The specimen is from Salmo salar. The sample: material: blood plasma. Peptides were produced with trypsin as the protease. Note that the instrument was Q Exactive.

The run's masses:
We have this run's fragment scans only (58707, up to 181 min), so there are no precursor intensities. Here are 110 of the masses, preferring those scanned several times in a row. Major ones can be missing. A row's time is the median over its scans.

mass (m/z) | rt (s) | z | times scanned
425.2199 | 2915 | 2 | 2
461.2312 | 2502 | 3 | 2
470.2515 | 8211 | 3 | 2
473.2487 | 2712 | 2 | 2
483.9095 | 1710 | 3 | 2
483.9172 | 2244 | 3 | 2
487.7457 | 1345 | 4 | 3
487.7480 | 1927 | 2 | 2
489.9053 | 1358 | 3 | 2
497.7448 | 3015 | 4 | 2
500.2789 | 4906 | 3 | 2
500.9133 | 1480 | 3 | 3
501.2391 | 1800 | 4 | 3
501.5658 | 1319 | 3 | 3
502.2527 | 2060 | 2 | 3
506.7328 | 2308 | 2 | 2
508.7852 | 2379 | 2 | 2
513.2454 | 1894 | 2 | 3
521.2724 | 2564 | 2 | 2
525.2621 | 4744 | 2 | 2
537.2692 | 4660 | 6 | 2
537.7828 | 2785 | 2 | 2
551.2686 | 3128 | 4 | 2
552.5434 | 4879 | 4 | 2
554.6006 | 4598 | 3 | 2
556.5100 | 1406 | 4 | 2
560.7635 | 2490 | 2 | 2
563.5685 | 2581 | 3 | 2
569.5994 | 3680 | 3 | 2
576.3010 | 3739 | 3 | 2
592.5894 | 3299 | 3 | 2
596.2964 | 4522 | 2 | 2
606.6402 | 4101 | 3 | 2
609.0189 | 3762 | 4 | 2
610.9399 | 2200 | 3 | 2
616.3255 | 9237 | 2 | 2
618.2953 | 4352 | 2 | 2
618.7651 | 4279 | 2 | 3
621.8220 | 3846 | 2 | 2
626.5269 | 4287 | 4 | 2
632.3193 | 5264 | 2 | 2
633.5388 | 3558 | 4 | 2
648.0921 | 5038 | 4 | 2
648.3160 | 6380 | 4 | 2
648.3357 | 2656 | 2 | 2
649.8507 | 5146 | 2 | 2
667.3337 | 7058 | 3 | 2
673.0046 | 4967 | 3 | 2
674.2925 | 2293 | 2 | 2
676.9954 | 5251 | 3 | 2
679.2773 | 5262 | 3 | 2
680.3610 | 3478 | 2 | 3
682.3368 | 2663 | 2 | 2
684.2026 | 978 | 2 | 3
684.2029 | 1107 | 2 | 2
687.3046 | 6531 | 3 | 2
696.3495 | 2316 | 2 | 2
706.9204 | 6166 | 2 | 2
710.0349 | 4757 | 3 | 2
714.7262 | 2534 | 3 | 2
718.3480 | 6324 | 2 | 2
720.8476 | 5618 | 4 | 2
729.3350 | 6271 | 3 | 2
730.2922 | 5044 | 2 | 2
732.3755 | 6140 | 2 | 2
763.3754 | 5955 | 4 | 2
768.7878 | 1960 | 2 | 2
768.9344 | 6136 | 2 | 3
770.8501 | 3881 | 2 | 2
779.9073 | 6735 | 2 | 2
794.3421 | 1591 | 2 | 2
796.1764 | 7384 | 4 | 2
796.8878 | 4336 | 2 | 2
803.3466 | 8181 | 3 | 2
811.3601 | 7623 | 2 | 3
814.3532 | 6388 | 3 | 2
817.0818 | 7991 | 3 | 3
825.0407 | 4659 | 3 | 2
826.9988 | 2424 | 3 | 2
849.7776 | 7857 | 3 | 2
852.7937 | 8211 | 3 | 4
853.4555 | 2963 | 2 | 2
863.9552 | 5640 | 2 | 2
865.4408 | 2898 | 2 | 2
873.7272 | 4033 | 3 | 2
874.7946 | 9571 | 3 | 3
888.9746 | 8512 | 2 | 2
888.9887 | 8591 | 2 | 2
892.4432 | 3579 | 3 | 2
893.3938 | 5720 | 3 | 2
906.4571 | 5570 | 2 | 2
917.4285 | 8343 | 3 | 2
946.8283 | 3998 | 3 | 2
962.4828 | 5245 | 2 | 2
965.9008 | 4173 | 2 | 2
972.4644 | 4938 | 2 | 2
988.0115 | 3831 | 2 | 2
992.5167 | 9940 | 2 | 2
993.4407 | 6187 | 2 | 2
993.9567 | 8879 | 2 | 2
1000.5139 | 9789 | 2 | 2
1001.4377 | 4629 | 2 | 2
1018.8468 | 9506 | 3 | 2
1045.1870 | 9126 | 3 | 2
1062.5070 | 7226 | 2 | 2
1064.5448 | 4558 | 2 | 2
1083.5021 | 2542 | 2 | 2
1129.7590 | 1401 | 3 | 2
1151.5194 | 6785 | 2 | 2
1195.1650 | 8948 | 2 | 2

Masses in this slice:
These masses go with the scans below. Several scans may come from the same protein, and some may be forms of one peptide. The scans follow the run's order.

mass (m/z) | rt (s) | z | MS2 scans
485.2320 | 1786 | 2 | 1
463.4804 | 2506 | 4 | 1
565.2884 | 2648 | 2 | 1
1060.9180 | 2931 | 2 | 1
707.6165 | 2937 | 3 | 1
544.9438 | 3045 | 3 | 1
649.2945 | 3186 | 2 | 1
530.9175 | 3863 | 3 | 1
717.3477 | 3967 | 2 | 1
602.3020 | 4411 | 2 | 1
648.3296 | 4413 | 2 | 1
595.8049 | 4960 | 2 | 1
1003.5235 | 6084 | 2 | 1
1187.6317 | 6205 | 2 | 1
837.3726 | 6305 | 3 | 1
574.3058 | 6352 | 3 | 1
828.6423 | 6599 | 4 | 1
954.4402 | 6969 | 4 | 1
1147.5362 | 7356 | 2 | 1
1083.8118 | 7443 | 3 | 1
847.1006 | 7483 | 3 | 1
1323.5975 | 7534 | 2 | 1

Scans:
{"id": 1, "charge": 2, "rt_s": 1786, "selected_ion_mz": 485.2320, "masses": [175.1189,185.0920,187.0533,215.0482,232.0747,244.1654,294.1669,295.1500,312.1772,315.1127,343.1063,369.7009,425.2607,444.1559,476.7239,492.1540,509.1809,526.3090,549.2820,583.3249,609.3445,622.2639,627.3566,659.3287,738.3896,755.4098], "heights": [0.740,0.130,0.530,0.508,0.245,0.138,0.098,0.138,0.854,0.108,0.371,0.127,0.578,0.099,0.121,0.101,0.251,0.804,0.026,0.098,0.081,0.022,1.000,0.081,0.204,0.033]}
Annotation: 175.1189 y1, 187.0533 a2, 215.0482 b2, 294.1669 y2-H2O, 295.1500 y2-NH3, 312.1772 y2, 315.1127 a3, 343.1063 b3, 369.7009 y6-NH3++, 425.2607 y3, 444.1559 b4, 526.3090 y4, 609.3445 y5-H2O, 627.3566 y5, 738.3896 y6-NH3, 755.4098 y6
Assignment: C(pyrocam)AQTTIHR
Chance of being right: 75%
Protein: Properdin-like (LOC106572045, A0A1S3MDI6), if the peptide is right

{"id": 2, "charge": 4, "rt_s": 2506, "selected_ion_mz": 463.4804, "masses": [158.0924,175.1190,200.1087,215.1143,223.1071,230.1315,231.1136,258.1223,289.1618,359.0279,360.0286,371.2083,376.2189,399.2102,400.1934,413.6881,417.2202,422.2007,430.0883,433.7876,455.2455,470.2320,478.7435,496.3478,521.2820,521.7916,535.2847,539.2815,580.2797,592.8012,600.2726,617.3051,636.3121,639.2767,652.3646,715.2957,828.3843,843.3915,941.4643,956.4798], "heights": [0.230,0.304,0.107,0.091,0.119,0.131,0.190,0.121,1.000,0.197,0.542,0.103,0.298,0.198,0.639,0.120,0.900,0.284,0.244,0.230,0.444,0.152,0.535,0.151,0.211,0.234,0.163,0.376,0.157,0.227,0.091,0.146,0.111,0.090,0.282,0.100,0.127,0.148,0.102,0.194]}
Annotation: 158.0924 y1-NH3, 175.1190 y1, 215.1143 y2-NH3, 289.1618 y3, 399.2102 y4-H2O, 400.1934 y4-NH3, 413.6881 b7-NH3++, 417.2202 y4, 422.2007 b7++, 470.2320 b8-NH3++, 478.7435 b8++, 535.2847 b9++, 580.2797 y5, 592.8012 b10++, 636.3121 b11++, 843.3915 b7, 956.4798 b8
Assignment: KDGREQELIDSYQGGR
Chance of being right: 99%
Protein: Prothrombin (LOC106561958, A0A1S3KUC3)

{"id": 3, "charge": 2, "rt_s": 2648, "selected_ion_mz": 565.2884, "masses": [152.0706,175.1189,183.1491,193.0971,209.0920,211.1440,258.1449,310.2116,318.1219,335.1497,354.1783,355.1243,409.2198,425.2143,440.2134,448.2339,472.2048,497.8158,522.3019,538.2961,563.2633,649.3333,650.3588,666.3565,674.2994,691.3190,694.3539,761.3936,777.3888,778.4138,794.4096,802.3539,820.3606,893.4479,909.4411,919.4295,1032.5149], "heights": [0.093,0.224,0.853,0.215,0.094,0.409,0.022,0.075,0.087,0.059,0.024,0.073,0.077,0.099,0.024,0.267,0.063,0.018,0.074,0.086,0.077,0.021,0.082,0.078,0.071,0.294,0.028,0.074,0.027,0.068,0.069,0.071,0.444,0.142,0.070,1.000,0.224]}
Annotation: 175.1189 y1, 183.1491 a2, 211.1440 b2, 310.2116 b3, 318.1219 y2-NH3, 335.1497 y2, 448.2339 y3, 472.2048 int(VEQD), 563.2633 y4, 691.3190 y5, 802.3539 y6-H2O, 820.3606 y6, 919.4295 y7, 1032.5149 y8
Assignment: PIVEQDIC(cam)R
Chance of being right: 99%
Protein: Prothrombin (LOC106561958, A0A1S3KUC3)

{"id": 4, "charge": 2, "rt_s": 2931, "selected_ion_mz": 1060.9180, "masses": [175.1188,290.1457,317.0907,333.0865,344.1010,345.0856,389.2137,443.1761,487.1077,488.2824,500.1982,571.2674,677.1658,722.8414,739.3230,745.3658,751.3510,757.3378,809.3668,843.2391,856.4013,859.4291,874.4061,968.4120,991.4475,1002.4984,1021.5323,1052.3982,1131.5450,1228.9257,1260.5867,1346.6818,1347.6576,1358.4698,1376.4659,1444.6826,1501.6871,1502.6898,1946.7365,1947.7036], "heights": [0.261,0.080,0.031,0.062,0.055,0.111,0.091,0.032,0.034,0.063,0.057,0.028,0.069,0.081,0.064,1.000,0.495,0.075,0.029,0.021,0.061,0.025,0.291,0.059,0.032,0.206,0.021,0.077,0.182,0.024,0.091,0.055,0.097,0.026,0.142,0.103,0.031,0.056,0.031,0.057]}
Annotation: 175.1188 y1, 290.1457 y2, 317.0907 a4, 333.0865 int(C(cam)DG), 345.0856 b4, 389.2137 y3, 443.1761 int(PSEE), 487.1077 b5-H2O, 488.2824 y4, 571.2674 int(PSEEK), 677.1658 b7, 722.8414 y12++, 745.3658 y6, 751.3510 y13++, 843.2391 b9-H2O, 856.4013 y7-H2O, 874.4061 y7, 1002.4984 y8, 1052.3982 precursor-NH3++, 1131.5450 y9, 1260.5867 y10, 1358.4698 b13-H2O, 1376.4659 b13, 1444.6826 y12, 1501.6871 y13, 1502.6898 y13 isotope
Assignment: C(pyrocam)GGSC(cam)DGPSEEKEPC(cam)VVDR
Chance of being right: 70%
Protein: Properdin-like (LOC106572045, A0A1S3MDI6), if the peptide is right

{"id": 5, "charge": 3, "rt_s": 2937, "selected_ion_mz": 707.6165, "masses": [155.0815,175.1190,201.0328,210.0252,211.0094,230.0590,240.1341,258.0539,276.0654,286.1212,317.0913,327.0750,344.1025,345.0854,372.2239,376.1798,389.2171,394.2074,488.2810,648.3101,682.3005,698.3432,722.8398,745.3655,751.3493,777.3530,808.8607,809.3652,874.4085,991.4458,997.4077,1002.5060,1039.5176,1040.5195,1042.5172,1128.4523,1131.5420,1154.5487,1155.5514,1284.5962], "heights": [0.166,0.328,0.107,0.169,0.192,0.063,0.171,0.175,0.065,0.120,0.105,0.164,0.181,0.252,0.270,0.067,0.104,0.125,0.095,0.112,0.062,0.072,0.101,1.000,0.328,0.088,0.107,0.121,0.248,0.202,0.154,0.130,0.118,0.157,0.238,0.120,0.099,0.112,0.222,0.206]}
Annotation: 155.0815 int(GP), 175.1190 y1, 201.0328 b2, 230.0590 a3, 258.0539 b3, 276.0654 int(C(cam)D), 317.0913 a4, 327.0750 b4-H2O, 345.0854 b4, 389.2171 y3, 488.2810 y4, 648.3101 y5, 722.8398 y12++, 745.3655 y6, 751.3493 y13++, 808.8607 y14++, 809.3652 y14++ isotope, 874.4085 y7, 1002.5060 y8, 1131.5420 y9
Assignment: C(pyrocam)GGSC(cam)DGPSEEKEPC(cam)VVDR
Chance of being right: 75%
Protein: Properdin-like (LOC106572045, A0A1S3MDI6), if the peptide is right

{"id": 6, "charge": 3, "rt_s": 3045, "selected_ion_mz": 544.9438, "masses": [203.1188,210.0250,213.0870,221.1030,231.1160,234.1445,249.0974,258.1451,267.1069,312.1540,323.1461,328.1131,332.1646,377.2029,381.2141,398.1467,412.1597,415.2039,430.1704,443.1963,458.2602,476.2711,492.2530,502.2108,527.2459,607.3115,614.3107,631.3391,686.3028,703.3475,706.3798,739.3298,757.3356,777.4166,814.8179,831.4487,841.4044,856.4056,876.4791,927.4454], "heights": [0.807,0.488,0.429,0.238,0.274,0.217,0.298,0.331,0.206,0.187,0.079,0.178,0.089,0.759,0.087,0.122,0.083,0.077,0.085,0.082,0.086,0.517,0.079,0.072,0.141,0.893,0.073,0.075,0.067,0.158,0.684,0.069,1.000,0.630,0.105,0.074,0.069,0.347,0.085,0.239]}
Annotation: 213.0870 int(DP), 231.1160 int(VM), 258.1451 y2-H2O, 312.1540 b3-NH3, 328.1131 int(DPD), 332.1646 int(MVT), 377.2029 y3, 458.2602 y4-H2O, 476.2711 y4, 527.2459 b5-H2O, 607.3115 y5, 706.3798 y6, 739.3298 b7-H2O, 757.3356 b7, 777.4166 y7, 856.4056 b8, 876.4791 y8, 927.4454 b9
Assignment: AKETDPDVAVMVTEK
Chance of being right: 90%
Protein: Mannan-binding lectin serine protease 2 (LOC106597909, A0A1S3QWE3)

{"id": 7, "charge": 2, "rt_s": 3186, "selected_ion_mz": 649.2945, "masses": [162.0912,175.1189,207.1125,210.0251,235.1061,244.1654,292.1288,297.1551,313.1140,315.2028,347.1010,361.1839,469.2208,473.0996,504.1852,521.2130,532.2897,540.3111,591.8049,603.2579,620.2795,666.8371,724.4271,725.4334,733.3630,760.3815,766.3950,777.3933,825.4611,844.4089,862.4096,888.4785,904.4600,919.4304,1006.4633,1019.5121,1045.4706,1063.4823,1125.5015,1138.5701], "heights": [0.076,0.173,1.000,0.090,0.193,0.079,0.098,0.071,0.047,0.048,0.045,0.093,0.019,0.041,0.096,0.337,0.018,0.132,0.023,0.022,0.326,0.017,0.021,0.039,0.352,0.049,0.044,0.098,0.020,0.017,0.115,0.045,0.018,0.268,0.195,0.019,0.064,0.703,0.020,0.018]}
Annotation: 175.1189 y1, 207.1125 a2, 235.1061 b2, 292.1288 b3, 347.1010 int(C(cam)GE), 361.1839 y3, 504.1852 y4-NH3, 521.2130 y4, 603.2579 y5-NH3, 620.2795 y5, 733.3630 y6, 844.4089 y7-H2O, 862.4096 y7, 919.4304 y8, 1006.4633 y9, 1045.4706 y10-H2O, 1063.4823 y10
Assignment: SFGSGELVC(cam)GER
Chance of being right: 99%
Protein: Prothrombin (LOC106561958, A0A1S3KUC3)

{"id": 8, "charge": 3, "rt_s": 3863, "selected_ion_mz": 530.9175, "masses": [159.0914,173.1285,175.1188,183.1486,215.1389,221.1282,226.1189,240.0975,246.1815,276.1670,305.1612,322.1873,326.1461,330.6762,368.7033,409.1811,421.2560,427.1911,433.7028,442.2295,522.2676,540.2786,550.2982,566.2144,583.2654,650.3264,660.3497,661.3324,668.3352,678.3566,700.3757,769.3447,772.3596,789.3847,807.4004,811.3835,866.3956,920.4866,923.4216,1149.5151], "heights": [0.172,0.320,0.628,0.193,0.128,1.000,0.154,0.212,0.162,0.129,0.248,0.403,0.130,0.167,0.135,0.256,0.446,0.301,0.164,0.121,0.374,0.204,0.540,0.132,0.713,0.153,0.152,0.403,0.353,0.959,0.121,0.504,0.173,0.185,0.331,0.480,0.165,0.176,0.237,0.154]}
Annotation: 159.0914 Imm-W, 175.1188 y1, 276.1670 y2, 433.7028 y6++, 442.2295 b4, 583.2654 y4, 769.3447 y5, 866.3956 y6, 923.4216 y7, 1149.5151 y9
Assignment: PDKTPEGPWC(cam)FTR
Chance of being right: 99%
Protein: Prothrombin (LOC106561958, A0A1S3KUC3)

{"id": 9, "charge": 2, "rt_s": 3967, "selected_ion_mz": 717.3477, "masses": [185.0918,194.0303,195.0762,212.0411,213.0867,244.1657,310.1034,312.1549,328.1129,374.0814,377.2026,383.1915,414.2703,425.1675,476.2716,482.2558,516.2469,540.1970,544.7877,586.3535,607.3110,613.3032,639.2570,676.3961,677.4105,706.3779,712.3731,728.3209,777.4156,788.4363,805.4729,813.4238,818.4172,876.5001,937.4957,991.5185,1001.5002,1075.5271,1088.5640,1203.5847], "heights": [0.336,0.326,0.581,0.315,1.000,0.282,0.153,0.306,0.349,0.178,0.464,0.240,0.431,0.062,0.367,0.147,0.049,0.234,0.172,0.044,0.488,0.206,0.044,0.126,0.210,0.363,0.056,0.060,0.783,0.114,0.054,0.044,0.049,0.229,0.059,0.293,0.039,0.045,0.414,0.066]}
Against scan 6, the neutral mass is about 199.13 Da lighter. The peaks in common include scan 6's y3, y4, y5, y6 and y7.
Annotation: 213.0867 b2-H2O, 312.1549 int(PDV), 328.1129 b3-H2O, 377.2026 y3, 383.1915 int(PDVA), 425.1675 b4-H2O, 476.2716 y4, 540.1970 b5-H2O, 544.7877 y10++, 607.3110 y5, 613.3032 int(PDVAVM), 639.2570 b6-H2O, 706.3779 y6, 777.4156 y7, 991.5185 y9, 1088.5640 y10, 1203.5847 y11
Assignment: ETDPDVAVMVTEK
Chance of being right: 99%
Protein: Mannan-binding lectin serine protease 2 (LOC106597909, A0A1S3QWE3)

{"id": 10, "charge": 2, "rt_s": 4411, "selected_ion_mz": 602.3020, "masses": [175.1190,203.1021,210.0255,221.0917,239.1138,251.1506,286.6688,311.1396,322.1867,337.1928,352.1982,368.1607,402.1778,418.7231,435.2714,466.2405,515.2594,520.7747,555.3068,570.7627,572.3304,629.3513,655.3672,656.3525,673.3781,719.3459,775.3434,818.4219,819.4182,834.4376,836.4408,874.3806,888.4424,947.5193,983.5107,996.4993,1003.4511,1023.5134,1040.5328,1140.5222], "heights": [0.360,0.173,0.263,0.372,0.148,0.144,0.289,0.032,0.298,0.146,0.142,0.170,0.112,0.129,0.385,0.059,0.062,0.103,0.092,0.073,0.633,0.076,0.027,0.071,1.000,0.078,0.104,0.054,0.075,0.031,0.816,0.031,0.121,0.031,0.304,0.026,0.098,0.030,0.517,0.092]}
Annotation: 175.1190 y1, 221.0917 b2, 239.1138 int(TH), 251.1506 int(HL), 286.6688 y4++, 311.1396 int(FY), 322.1867 y2, 337.1928 y5++, 352.1982 int(THL), 368.1607 b3, 402.1778 int(YTH), 418.7231 y6++, 435.2714 y3, 515.2594 int(YTHL), 520.7747 y8++, 555.3068 y4-NH3, 572.3304 y4, 655.3672 y5-H2O, 656.3525 y5-NH3, 673.3781 y5, 819.4182 y6-NH3, 836.4408 y6, 983.5107 y7, 1023.5134 y8-NH3, 1040.5328 y8
Assignment: YGFYTHLFR
Chance of being right: 99%
Protein: Prothrombin (LOC106561958, A0A1S3KUC3)

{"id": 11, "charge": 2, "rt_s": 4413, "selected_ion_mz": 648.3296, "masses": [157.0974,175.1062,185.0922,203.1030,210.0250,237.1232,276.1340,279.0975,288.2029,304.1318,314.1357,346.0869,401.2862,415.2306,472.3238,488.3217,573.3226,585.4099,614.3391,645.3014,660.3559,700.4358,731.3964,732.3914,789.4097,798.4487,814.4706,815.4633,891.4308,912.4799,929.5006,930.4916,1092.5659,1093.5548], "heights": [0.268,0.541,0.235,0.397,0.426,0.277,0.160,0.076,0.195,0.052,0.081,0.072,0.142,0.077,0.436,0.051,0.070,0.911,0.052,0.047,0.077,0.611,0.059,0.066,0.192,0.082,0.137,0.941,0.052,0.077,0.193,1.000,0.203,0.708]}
Annotation: 175.1062 a2, 185.0922 b2-H2O, 203.1030 b2, 279.0975 int(YD), 288.2029 y2, 346.0869 int(DN(deam)D), 401.2862 y3, 472.3238 y4, 585.4099 y5, 700.4358 y6, 815.4633 y7, 912.4799 y8-H2O, 930.4916 y8, 1093.5548 y9
Assignment: TTYDN(deam)DIALIR
Chance of being right: 99%
Protein: Mannan-binding lectin serine protease 2 (LOC106597909, A0A1S3QWE3)

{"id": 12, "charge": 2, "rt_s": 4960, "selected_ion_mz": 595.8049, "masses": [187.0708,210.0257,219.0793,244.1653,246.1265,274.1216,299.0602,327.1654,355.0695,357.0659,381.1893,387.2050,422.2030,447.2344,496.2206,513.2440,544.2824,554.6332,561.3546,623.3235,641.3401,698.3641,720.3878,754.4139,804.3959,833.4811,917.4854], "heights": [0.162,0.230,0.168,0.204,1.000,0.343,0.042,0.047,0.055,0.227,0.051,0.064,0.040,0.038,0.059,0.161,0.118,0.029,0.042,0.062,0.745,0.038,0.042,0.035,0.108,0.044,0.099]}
Annotation: 246.1265 a2, 274.1216 b2, 381.1893 int(PPW), 387.2050 b3, 447.2344 y3, 544.2824 y4, 641.3401 y5, 804.3959 y6, 917.4854 y7
Assignment: C(cam)ILYPPWNK
Chance of being right: 99%
Protein: Prothrombin (LOC106561958, A0A1S3KUC3)

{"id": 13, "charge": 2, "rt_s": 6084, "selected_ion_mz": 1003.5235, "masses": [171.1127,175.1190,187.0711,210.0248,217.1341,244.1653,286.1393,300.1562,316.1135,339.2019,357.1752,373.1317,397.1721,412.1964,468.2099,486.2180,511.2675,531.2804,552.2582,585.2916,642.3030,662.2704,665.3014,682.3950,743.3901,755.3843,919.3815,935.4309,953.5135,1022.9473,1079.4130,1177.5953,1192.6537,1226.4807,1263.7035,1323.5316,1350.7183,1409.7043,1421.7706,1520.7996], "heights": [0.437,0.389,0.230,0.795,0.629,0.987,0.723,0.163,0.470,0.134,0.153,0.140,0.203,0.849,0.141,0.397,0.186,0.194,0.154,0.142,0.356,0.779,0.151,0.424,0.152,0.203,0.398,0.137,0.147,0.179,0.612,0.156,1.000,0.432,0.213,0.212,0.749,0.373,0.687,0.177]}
Annotation: 171.1127 b2, 286.1393 b3, 300.1562 int(IDA), 316.1135 int(DAE), 357.1752 b4, 412.1964 int(PWQ), 468.2099 b5-H2O, 486.2180 b5, 511.2675 int(PWQV), 585.2916 b6, 642.3030 int(PWQVM), 682.3950 y5, 1192.6537 y9, 1263.7035 y10, 1350.7183 y11, 1421.7706 y12, 1520.7996 y13
Assignment: GIDAEVASAPWQVMLYKK
Chance of being right: 99%
Protein: Prothrombin (LOC106561958, A0A1S3KUC3)

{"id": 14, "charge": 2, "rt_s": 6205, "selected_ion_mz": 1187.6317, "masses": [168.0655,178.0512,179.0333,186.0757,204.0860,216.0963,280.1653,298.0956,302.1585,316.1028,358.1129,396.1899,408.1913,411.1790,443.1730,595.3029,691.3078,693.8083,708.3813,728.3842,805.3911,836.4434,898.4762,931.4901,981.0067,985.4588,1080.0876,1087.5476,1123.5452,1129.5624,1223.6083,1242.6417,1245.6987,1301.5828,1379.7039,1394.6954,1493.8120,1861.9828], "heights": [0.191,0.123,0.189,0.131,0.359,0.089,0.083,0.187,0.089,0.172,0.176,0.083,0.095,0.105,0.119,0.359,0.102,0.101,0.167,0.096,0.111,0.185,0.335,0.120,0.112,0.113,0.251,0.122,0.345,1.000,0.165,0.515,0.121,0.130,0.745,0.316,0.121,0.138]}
Annotation: 216.0963 b2, 396.1899 b4-H2O, 691.3078 y5, 931.4901 y15++, 1080.0876 y18++, 1129.5624 y9, 1242.6417 y10, 1245.6987 b11, 1379.7039 y11, 1861.9828 y15
Assignment: SQPTVLQQIHLPIVEQDIC(cam)R
Chance of being right: 90%
Protein: a variant or close relative of Prothrombin (LOC106561958, A0A1S3KUC3)

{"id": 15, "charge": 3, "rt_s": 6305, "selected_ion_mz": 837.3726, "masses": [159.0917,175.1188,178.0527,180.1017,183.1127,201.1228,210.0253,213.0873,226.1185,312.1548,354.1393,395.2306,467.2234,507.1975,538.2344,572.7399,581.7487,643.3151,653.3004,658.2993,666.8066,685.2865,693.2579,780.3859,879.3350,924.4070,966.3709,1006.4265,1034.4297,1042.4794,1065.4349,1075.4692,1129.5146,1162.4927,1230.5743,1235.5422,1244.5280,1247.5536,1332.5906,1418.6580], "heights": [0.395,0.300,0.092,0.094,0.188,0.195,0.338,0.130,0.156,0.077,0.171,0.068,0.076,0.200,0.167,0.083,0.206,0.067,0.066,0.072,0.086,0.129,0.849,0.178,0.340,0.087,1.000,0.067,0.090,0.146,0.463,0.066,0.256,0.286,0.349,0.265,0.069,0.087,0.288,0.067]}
Annotation: 159.0917 Imm-W, 175.1188 y1, 213.0873 int(PD), 507.1975 y4, 572.7399 b9-H2O++, 581.7487 b9++, 666.8066 b11++, 685.2865 b6, 693.2579 y6, 879.3350 y7, 966.3709 y8, 1034.4297 b8, 1065.4349 y9, 1162.4927 b9, 1235.5422 y11, 1332.5906 b11
Assignment: SPDDNRWYQIGIVSWGEGC(cam)DR
Chance of being right: 99%
Protein: Prothrombin (LOC106561958, A0A1S3KUC3)

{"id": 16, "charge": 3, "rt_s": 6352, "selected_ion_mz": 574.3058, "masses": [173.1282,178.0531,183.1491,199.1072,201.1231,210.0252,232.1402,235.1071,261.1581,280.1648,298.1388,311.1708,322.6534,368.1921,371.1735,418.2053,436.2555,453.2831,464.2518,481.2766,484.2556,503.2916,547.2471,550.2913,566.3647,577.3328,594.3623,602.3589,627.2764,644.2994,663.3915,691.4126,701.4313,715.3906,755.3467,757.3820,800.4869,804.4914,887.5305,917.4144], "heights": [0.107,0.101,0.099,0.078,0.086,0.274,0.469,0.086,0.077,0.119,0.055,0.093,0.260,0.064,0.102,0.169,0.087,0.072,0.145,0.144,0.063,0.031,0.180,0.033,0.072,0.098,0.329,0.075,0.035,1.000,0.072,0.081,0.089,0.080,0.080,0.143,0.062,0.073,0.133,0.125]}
Annotation: 232.1402 y2, 298.1388 int(PEA), 311.1708 int(PNV), 322.6534 y6++, 368.1921 int(GPNV), 371.1735 int(PIC(cam)), 418.2053 y4, 453.2831 a5, 464.2518 b5-NH3, 481.2766 b5, 484.2556 int(LPIC(cam)), 547.2471 y5, 566.3647 a6, 577.3328 b6-NH3, 594.3623 b6, 627.2764 y6-NH3, 644.2994 y6, 691.4126 b7, 757.3820 y7, 804.4914 b8, 917.4144 y8
Assignment: LGPNVLPIC(cam)LPEADGR
Chance of being right: 99%
Protein: Mannan-binding lectin serine protease 2 (LOC106597909, A0A1S3QWE3)

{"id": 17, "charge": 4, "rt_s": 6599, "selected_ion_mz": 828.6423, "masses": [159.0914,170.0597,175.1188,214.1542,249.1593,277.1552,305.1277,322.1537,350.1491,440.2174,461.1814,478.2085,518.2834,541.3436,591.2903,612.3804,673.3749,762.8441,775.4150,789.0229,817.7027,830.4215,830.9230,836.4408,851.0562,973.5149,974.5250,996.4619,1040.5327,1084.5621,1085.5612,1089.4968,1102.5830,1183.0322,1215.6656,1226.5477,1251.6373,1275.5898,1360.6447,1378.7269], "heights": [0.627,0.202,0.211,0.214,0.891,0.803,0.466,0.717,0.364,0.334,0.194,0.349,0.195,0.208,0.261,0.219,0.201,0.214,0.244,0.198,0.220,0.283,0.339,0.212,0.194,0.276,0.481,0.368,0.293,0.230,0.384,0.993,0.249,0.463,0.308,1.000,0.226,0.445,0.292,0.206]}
Annotation: 159.0914 Imm-W, 175.1188 y1, 322.1537 a2, 350.1491 b2, 461.1814 b3-NH3, 478.2085 b3, 591.2903 b4, 673.3749 y5, 817.7027 y20+++, 830.4215 y13++, 830.9230 y13++ isotope, 836.4408 y6, 996.4619 y16++, 1040.5327 y8, 1089.4968 y18++, 1275.5898 y21++, 1360.6447 y23++
Assignment: WYQIGIVSWGEGC(cam)DRDGKYGFYTHLFR at M+1
Chance of being right: 40%
Protein: Prothrombin (LOC106561958, A0A1S3KUC3), if the peptide is right

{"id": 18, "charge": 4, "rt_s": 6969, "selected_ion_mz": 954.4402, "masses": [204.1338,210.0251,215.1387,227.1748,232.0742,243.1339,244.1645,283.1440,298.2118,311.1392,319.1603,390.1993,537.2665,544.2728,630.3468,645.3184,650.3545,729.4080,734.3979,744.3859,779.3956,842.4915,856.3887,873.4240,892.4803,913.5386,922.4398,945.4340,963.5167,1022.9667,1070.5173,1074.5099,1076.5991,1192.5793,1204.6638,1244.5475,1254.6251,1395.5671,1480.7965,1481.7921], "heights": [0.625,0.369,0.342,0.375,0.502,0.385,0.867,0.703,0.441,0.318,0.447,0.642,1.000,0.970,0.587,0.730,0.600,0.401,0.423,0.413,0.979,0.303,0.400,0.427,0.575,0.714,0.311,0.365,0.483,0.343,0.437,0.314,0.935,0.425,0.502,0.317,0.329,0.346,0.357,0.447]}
Annotation: 204.1338 y2, 232.0742 b2, 298.2118 int(LAL), 319.1603 y3, 390.1993 y4, 537.2665 y5, 650.3545 y6, 779.3956 y7, 892.4803 y8, 963.5167 y9, 1192.5793 y11
Assignment: C(cam)APPGHTLALTLTHLDMEDSDGC(cam)ENDALEIFADGK at M+1
Chance of being right: 90%
Protein: Mannan-binding lectin serine protease 2 (LOC106597909, A0A1S3QWE3)

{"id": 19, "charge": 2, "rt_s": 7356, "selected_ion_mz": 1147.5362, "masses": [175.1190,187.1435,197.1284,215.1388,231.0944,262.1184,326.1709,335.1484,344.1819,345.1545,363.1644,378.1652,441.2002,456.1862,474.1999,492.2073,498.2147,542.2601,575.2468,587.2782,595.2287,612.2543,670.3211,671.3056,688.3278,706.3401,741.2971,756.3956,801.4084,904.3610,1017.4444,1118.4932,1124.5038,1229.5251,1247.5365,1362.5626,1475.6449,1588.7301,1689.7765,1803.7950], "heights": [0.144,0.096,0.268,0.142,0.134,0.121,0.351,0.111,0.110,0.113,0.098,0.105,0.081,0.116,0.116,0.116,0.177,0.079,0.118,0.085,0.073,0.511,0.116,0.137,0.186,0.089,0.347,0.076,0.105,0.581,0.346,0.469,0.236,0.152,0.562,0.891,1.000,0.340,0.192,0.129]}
Annotation: 175.1190 y1, 187.1435 a2, 197.1284 b2-H2O, 215.1388 b2, 262.1184 int(FN), 326.1709 b3-H2O, 335.1484 y2, 344.1819 b3, 345.1545 int(FNT-H2O), 363.1644 int(FNT), 378.1652 int(TEF), 492.2073 int(TEFN), 498.2147 y3, 587.2782 b5-H2O, 595.2287 y4-NH3, 612.2543 y4, 688.3278 b6-H2O, 706.3401 b6, 741.2971 y5, 801.4084 b7-H2O, 904.3610 y6, 1017.4444 y7, 1118.4932 y8, 1229.5251 y9-H2O, 1247.5365 y9, 1362.5626 y10, 1475.6449 y11, 1588.7301 y12, 1689.7765 y13
Assignment: ITEFNTLLDETLYENYC(cam)R
Chance of being right: 99%
Protein: a variant or close relative of Prothrombin (LOC106561958, A0A1S3KUC3)

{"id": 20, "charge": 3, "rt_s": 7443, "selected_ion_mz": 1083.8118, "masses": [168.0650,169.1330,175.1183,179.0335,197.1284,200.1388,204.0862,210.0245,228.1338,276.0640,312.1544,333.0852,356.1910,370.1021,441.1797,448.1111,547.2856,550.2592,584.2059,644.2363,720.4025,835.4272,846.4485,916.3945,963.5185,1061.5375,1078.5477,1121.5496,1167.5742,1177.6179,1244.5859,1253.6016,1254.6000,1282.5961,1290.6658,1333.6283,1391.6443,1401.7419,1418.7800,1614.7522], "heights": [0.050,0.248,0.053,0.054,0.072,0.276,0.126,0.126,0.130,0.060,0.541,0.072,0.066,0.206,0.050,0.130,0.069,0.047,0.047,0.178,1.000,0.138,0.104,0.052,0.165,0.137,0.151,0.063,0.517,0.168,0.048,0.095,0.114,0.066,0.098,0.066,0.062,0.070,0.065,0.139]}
Annotation: 169.1330 int(PV-CO), 175.1183 y1, 197.1284 int(PV), 276.0640 int(DC(cam)), 312.1544 int(PVD), 333.0852 int(DC(cam)G), 370.1021 b3, 448.1111 int(DC(cam)GD), 584.2059 b5, 644.2363 int(PVDC(cam)GD), 720.4025 y6, 835.4272 y7, 963.5185 y8, 1061.5375 y19++, 1078.5477 y9, 1167.5742 y21++, 1177.6179 y10, 1244.5859 y23-H2O++, 1253.6016 y23++, 1333.6283 y24++, 1401.7419 y12-NH3, 1418.7800 y12
Assignment: C(pyrocam)EPVDC(cam)GDPDTSSDEALQLVDKDPSTLFR
Chance of being right: 35%
Protein: Mannan-binding lectin serine protease 2 (LOC106597909, A0A1S3QWE3), if the peptide is right

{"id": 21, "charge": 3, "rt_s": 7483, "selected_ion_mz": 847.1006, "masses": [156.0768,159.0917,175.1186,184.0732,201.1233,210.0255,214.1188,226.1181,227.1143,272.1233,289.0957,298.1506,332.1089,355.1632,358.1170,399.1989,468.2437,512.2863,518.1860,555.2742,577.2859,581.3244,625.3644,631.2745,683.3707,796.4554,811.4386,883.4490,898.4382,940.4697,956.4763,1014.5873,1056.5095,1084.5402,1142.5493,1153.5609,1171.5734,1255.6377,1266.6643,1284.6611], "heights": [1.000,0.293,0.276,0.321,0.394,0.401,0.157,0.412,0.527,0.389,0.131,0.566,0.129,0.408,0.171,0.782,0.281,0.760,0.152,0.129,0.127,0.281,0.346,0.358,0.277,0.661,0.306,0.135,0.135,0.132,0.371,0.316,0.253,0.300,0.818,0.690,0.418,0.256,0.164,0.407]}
Annotation: 156.0768 y1, 159.0917 Imm-W, 201.1233 int(SL), 226.1181 int(PQ), 227.1143 y2, 289.0957 int(C(cam)GA), 298.1506 y3, 332.1089 int(SDE), 355.1632 int(PQE), 399.1989 y4, 468.2437 int(PQEL), 512.2863 y5, 518.1860 int(SDEW), 577.2859 b11-H2O++, 581.3244 int(PQELL), 625.3644 y6, 683.3707 b6, 796.4554 b7, 811.4386 y7, 956.4763 b8, 1084.5402 b10, 1142.5493 y10, 1153.5609 b11-H2O, 1171.5734 b11, 1255.6377 y11, 1266.6643 b12-H2O, 1284.6611 b12
Assignment: KSPQELLC(cam)GASLISDEWILTAAH
Chance of being right: 99%
Protein: Prothrombin (LOC106561958, A0A1S3KUC3)

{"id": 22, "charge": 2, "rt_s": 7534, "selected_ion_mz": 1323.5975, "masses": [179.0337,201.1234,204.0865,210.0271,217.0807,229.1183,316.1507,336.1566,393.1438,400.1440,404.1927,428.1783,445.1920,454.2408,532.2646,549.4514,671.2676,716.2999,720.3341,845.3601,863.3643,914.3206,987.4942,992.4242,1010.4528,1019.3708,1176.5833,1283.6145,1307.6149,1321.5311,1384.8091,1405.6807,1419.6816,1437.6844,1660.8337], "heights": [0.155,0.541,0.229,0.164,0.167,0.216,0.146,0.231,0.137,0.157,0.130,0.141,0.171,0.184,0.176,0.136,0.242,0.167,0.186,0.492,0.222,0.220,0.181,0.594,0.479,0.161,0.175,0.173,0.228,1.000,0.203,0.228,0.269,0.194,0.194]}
Annotation: none
Assignment: not identified

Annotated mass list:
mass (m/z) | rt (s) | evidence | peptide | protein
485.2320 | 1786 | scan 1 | C(pyrocam)AQTTIHR (uncertain) | Properdin-like (A0A1S3MDI6), if the peptide is right
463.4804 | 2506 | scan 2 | KDGREQELIDSYQGGR | Prothrombin (A0A1S3KUC3)
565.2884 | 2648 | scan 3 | PIVEQDIC(cam)R | Prothrombin (A0A1S3KUC3)
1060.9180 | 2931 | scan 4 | C(pyrocam)GGSC(cam)DGPSEEKEPC(cam)VVDR (uncertain) | Properdin-like (A0A1S3MDI6), if the peptide is right
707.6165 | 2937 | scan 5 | C(pyrocam)GGSC(cam)DGPSEEKEPC(cam)VVDR (uncertain) | Properdin-like (A0A1S3MDI6), if the peptide is right
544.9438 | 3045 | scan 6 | AKETDPDVAVMVTEK | Mannan-binding lectin serine protease 2 (A0A1S3QWE3)
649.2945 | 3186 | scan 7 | SFGSGELVC(cam)GER | Prothrombin (A0A1S3KUC3)
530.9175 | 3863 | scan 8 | PDKTPEGPWC(cam)FTR | Prothrombin (A0A1S3KUC3)
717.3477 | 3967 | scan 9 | ETDPDVAVMVTEK | Mannan-binding lectin serine protease 2 (A0A1S3QWE3)
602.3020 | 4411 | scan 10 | YGFYTHLFR | Prothrombin (A0A1S3KUC3)
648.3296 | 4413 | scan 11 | TTYDN(deam)DIALIR | Mannan-binding lectin serine protease 2 (A0A1S3QWE3)
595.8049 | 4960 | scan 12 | C(cam)ILYPPWNK | Prothrombin (A0A1S3KUC3)
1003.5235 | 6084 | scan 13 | GIDAEVASAPWQVMLYKK | Prothrombin (A0A1S3KUC3)
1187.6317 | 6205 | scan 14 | SQPTVLQQIHLPIVEQDIC(cam)R | a variant or close relative of Prothrombin (A0A1S3KUC3)
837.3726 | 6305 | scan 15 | SPDDNRWYQIGIVSWGEGC(cam)DR | Prothrombin (A0A1S3KUC3)
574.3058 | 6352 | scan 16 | LGPNVLPIC(cam)LPEADGR | Mannan-binding lectin serine protease 2 (A0A1S3QWE3)
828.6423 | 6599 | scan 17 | WYQIGIVSWGEGC(cam)DRDGKYGFYTHLFR at M+1 (only a guess) | Prothrombin (A0A1S3KUC3), if the peptide is right
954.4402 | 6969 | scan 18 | C(cam)APPGHTLALTLTHLDMEDSDGC(cam)ENDALEIFADGK at M+1 | Mannan-binding lectin serine protease 2 (A0A1S3QWE3)
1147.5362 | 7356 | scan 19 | ITEFNTLLDETLYENYC(cam)R | a variant or close relative of Prothrombin (A0A1S3KUC3)
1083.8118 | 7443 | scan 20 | C(pyrocam)EPVDC(cam)GDPDTSSDEALQLVDKDPSTLFR (only a guess) | Mannan-binding lectin serine protease 2 (A0A1S3QWE3), if the peptide is right
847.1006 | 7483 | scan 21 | KSPQELLC(cam)GASLISDEWILTAAH | Prothrombin (A0A1S3KUC3)
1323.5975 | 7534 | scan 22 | no label | -

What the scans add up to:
- Scans 2, 3, 7, 8, 10, 12, 13, 14, 15, 19 and 21: 11 peptides of Prothrombin (LOC106561958, A0A1S3KUC3) or of its close relatives. Scan 17 may belong here too.
- Scans 6, 9, 11, 16 and 18: 5 peptides of Mannan-binding lectin serine protease 2 (LOC106597909, A0A1S3QWE3). These scans cover residues 43-77, 493-507, 524-534 and 541-556 of its 696 residues. Scan 20 may belong here too.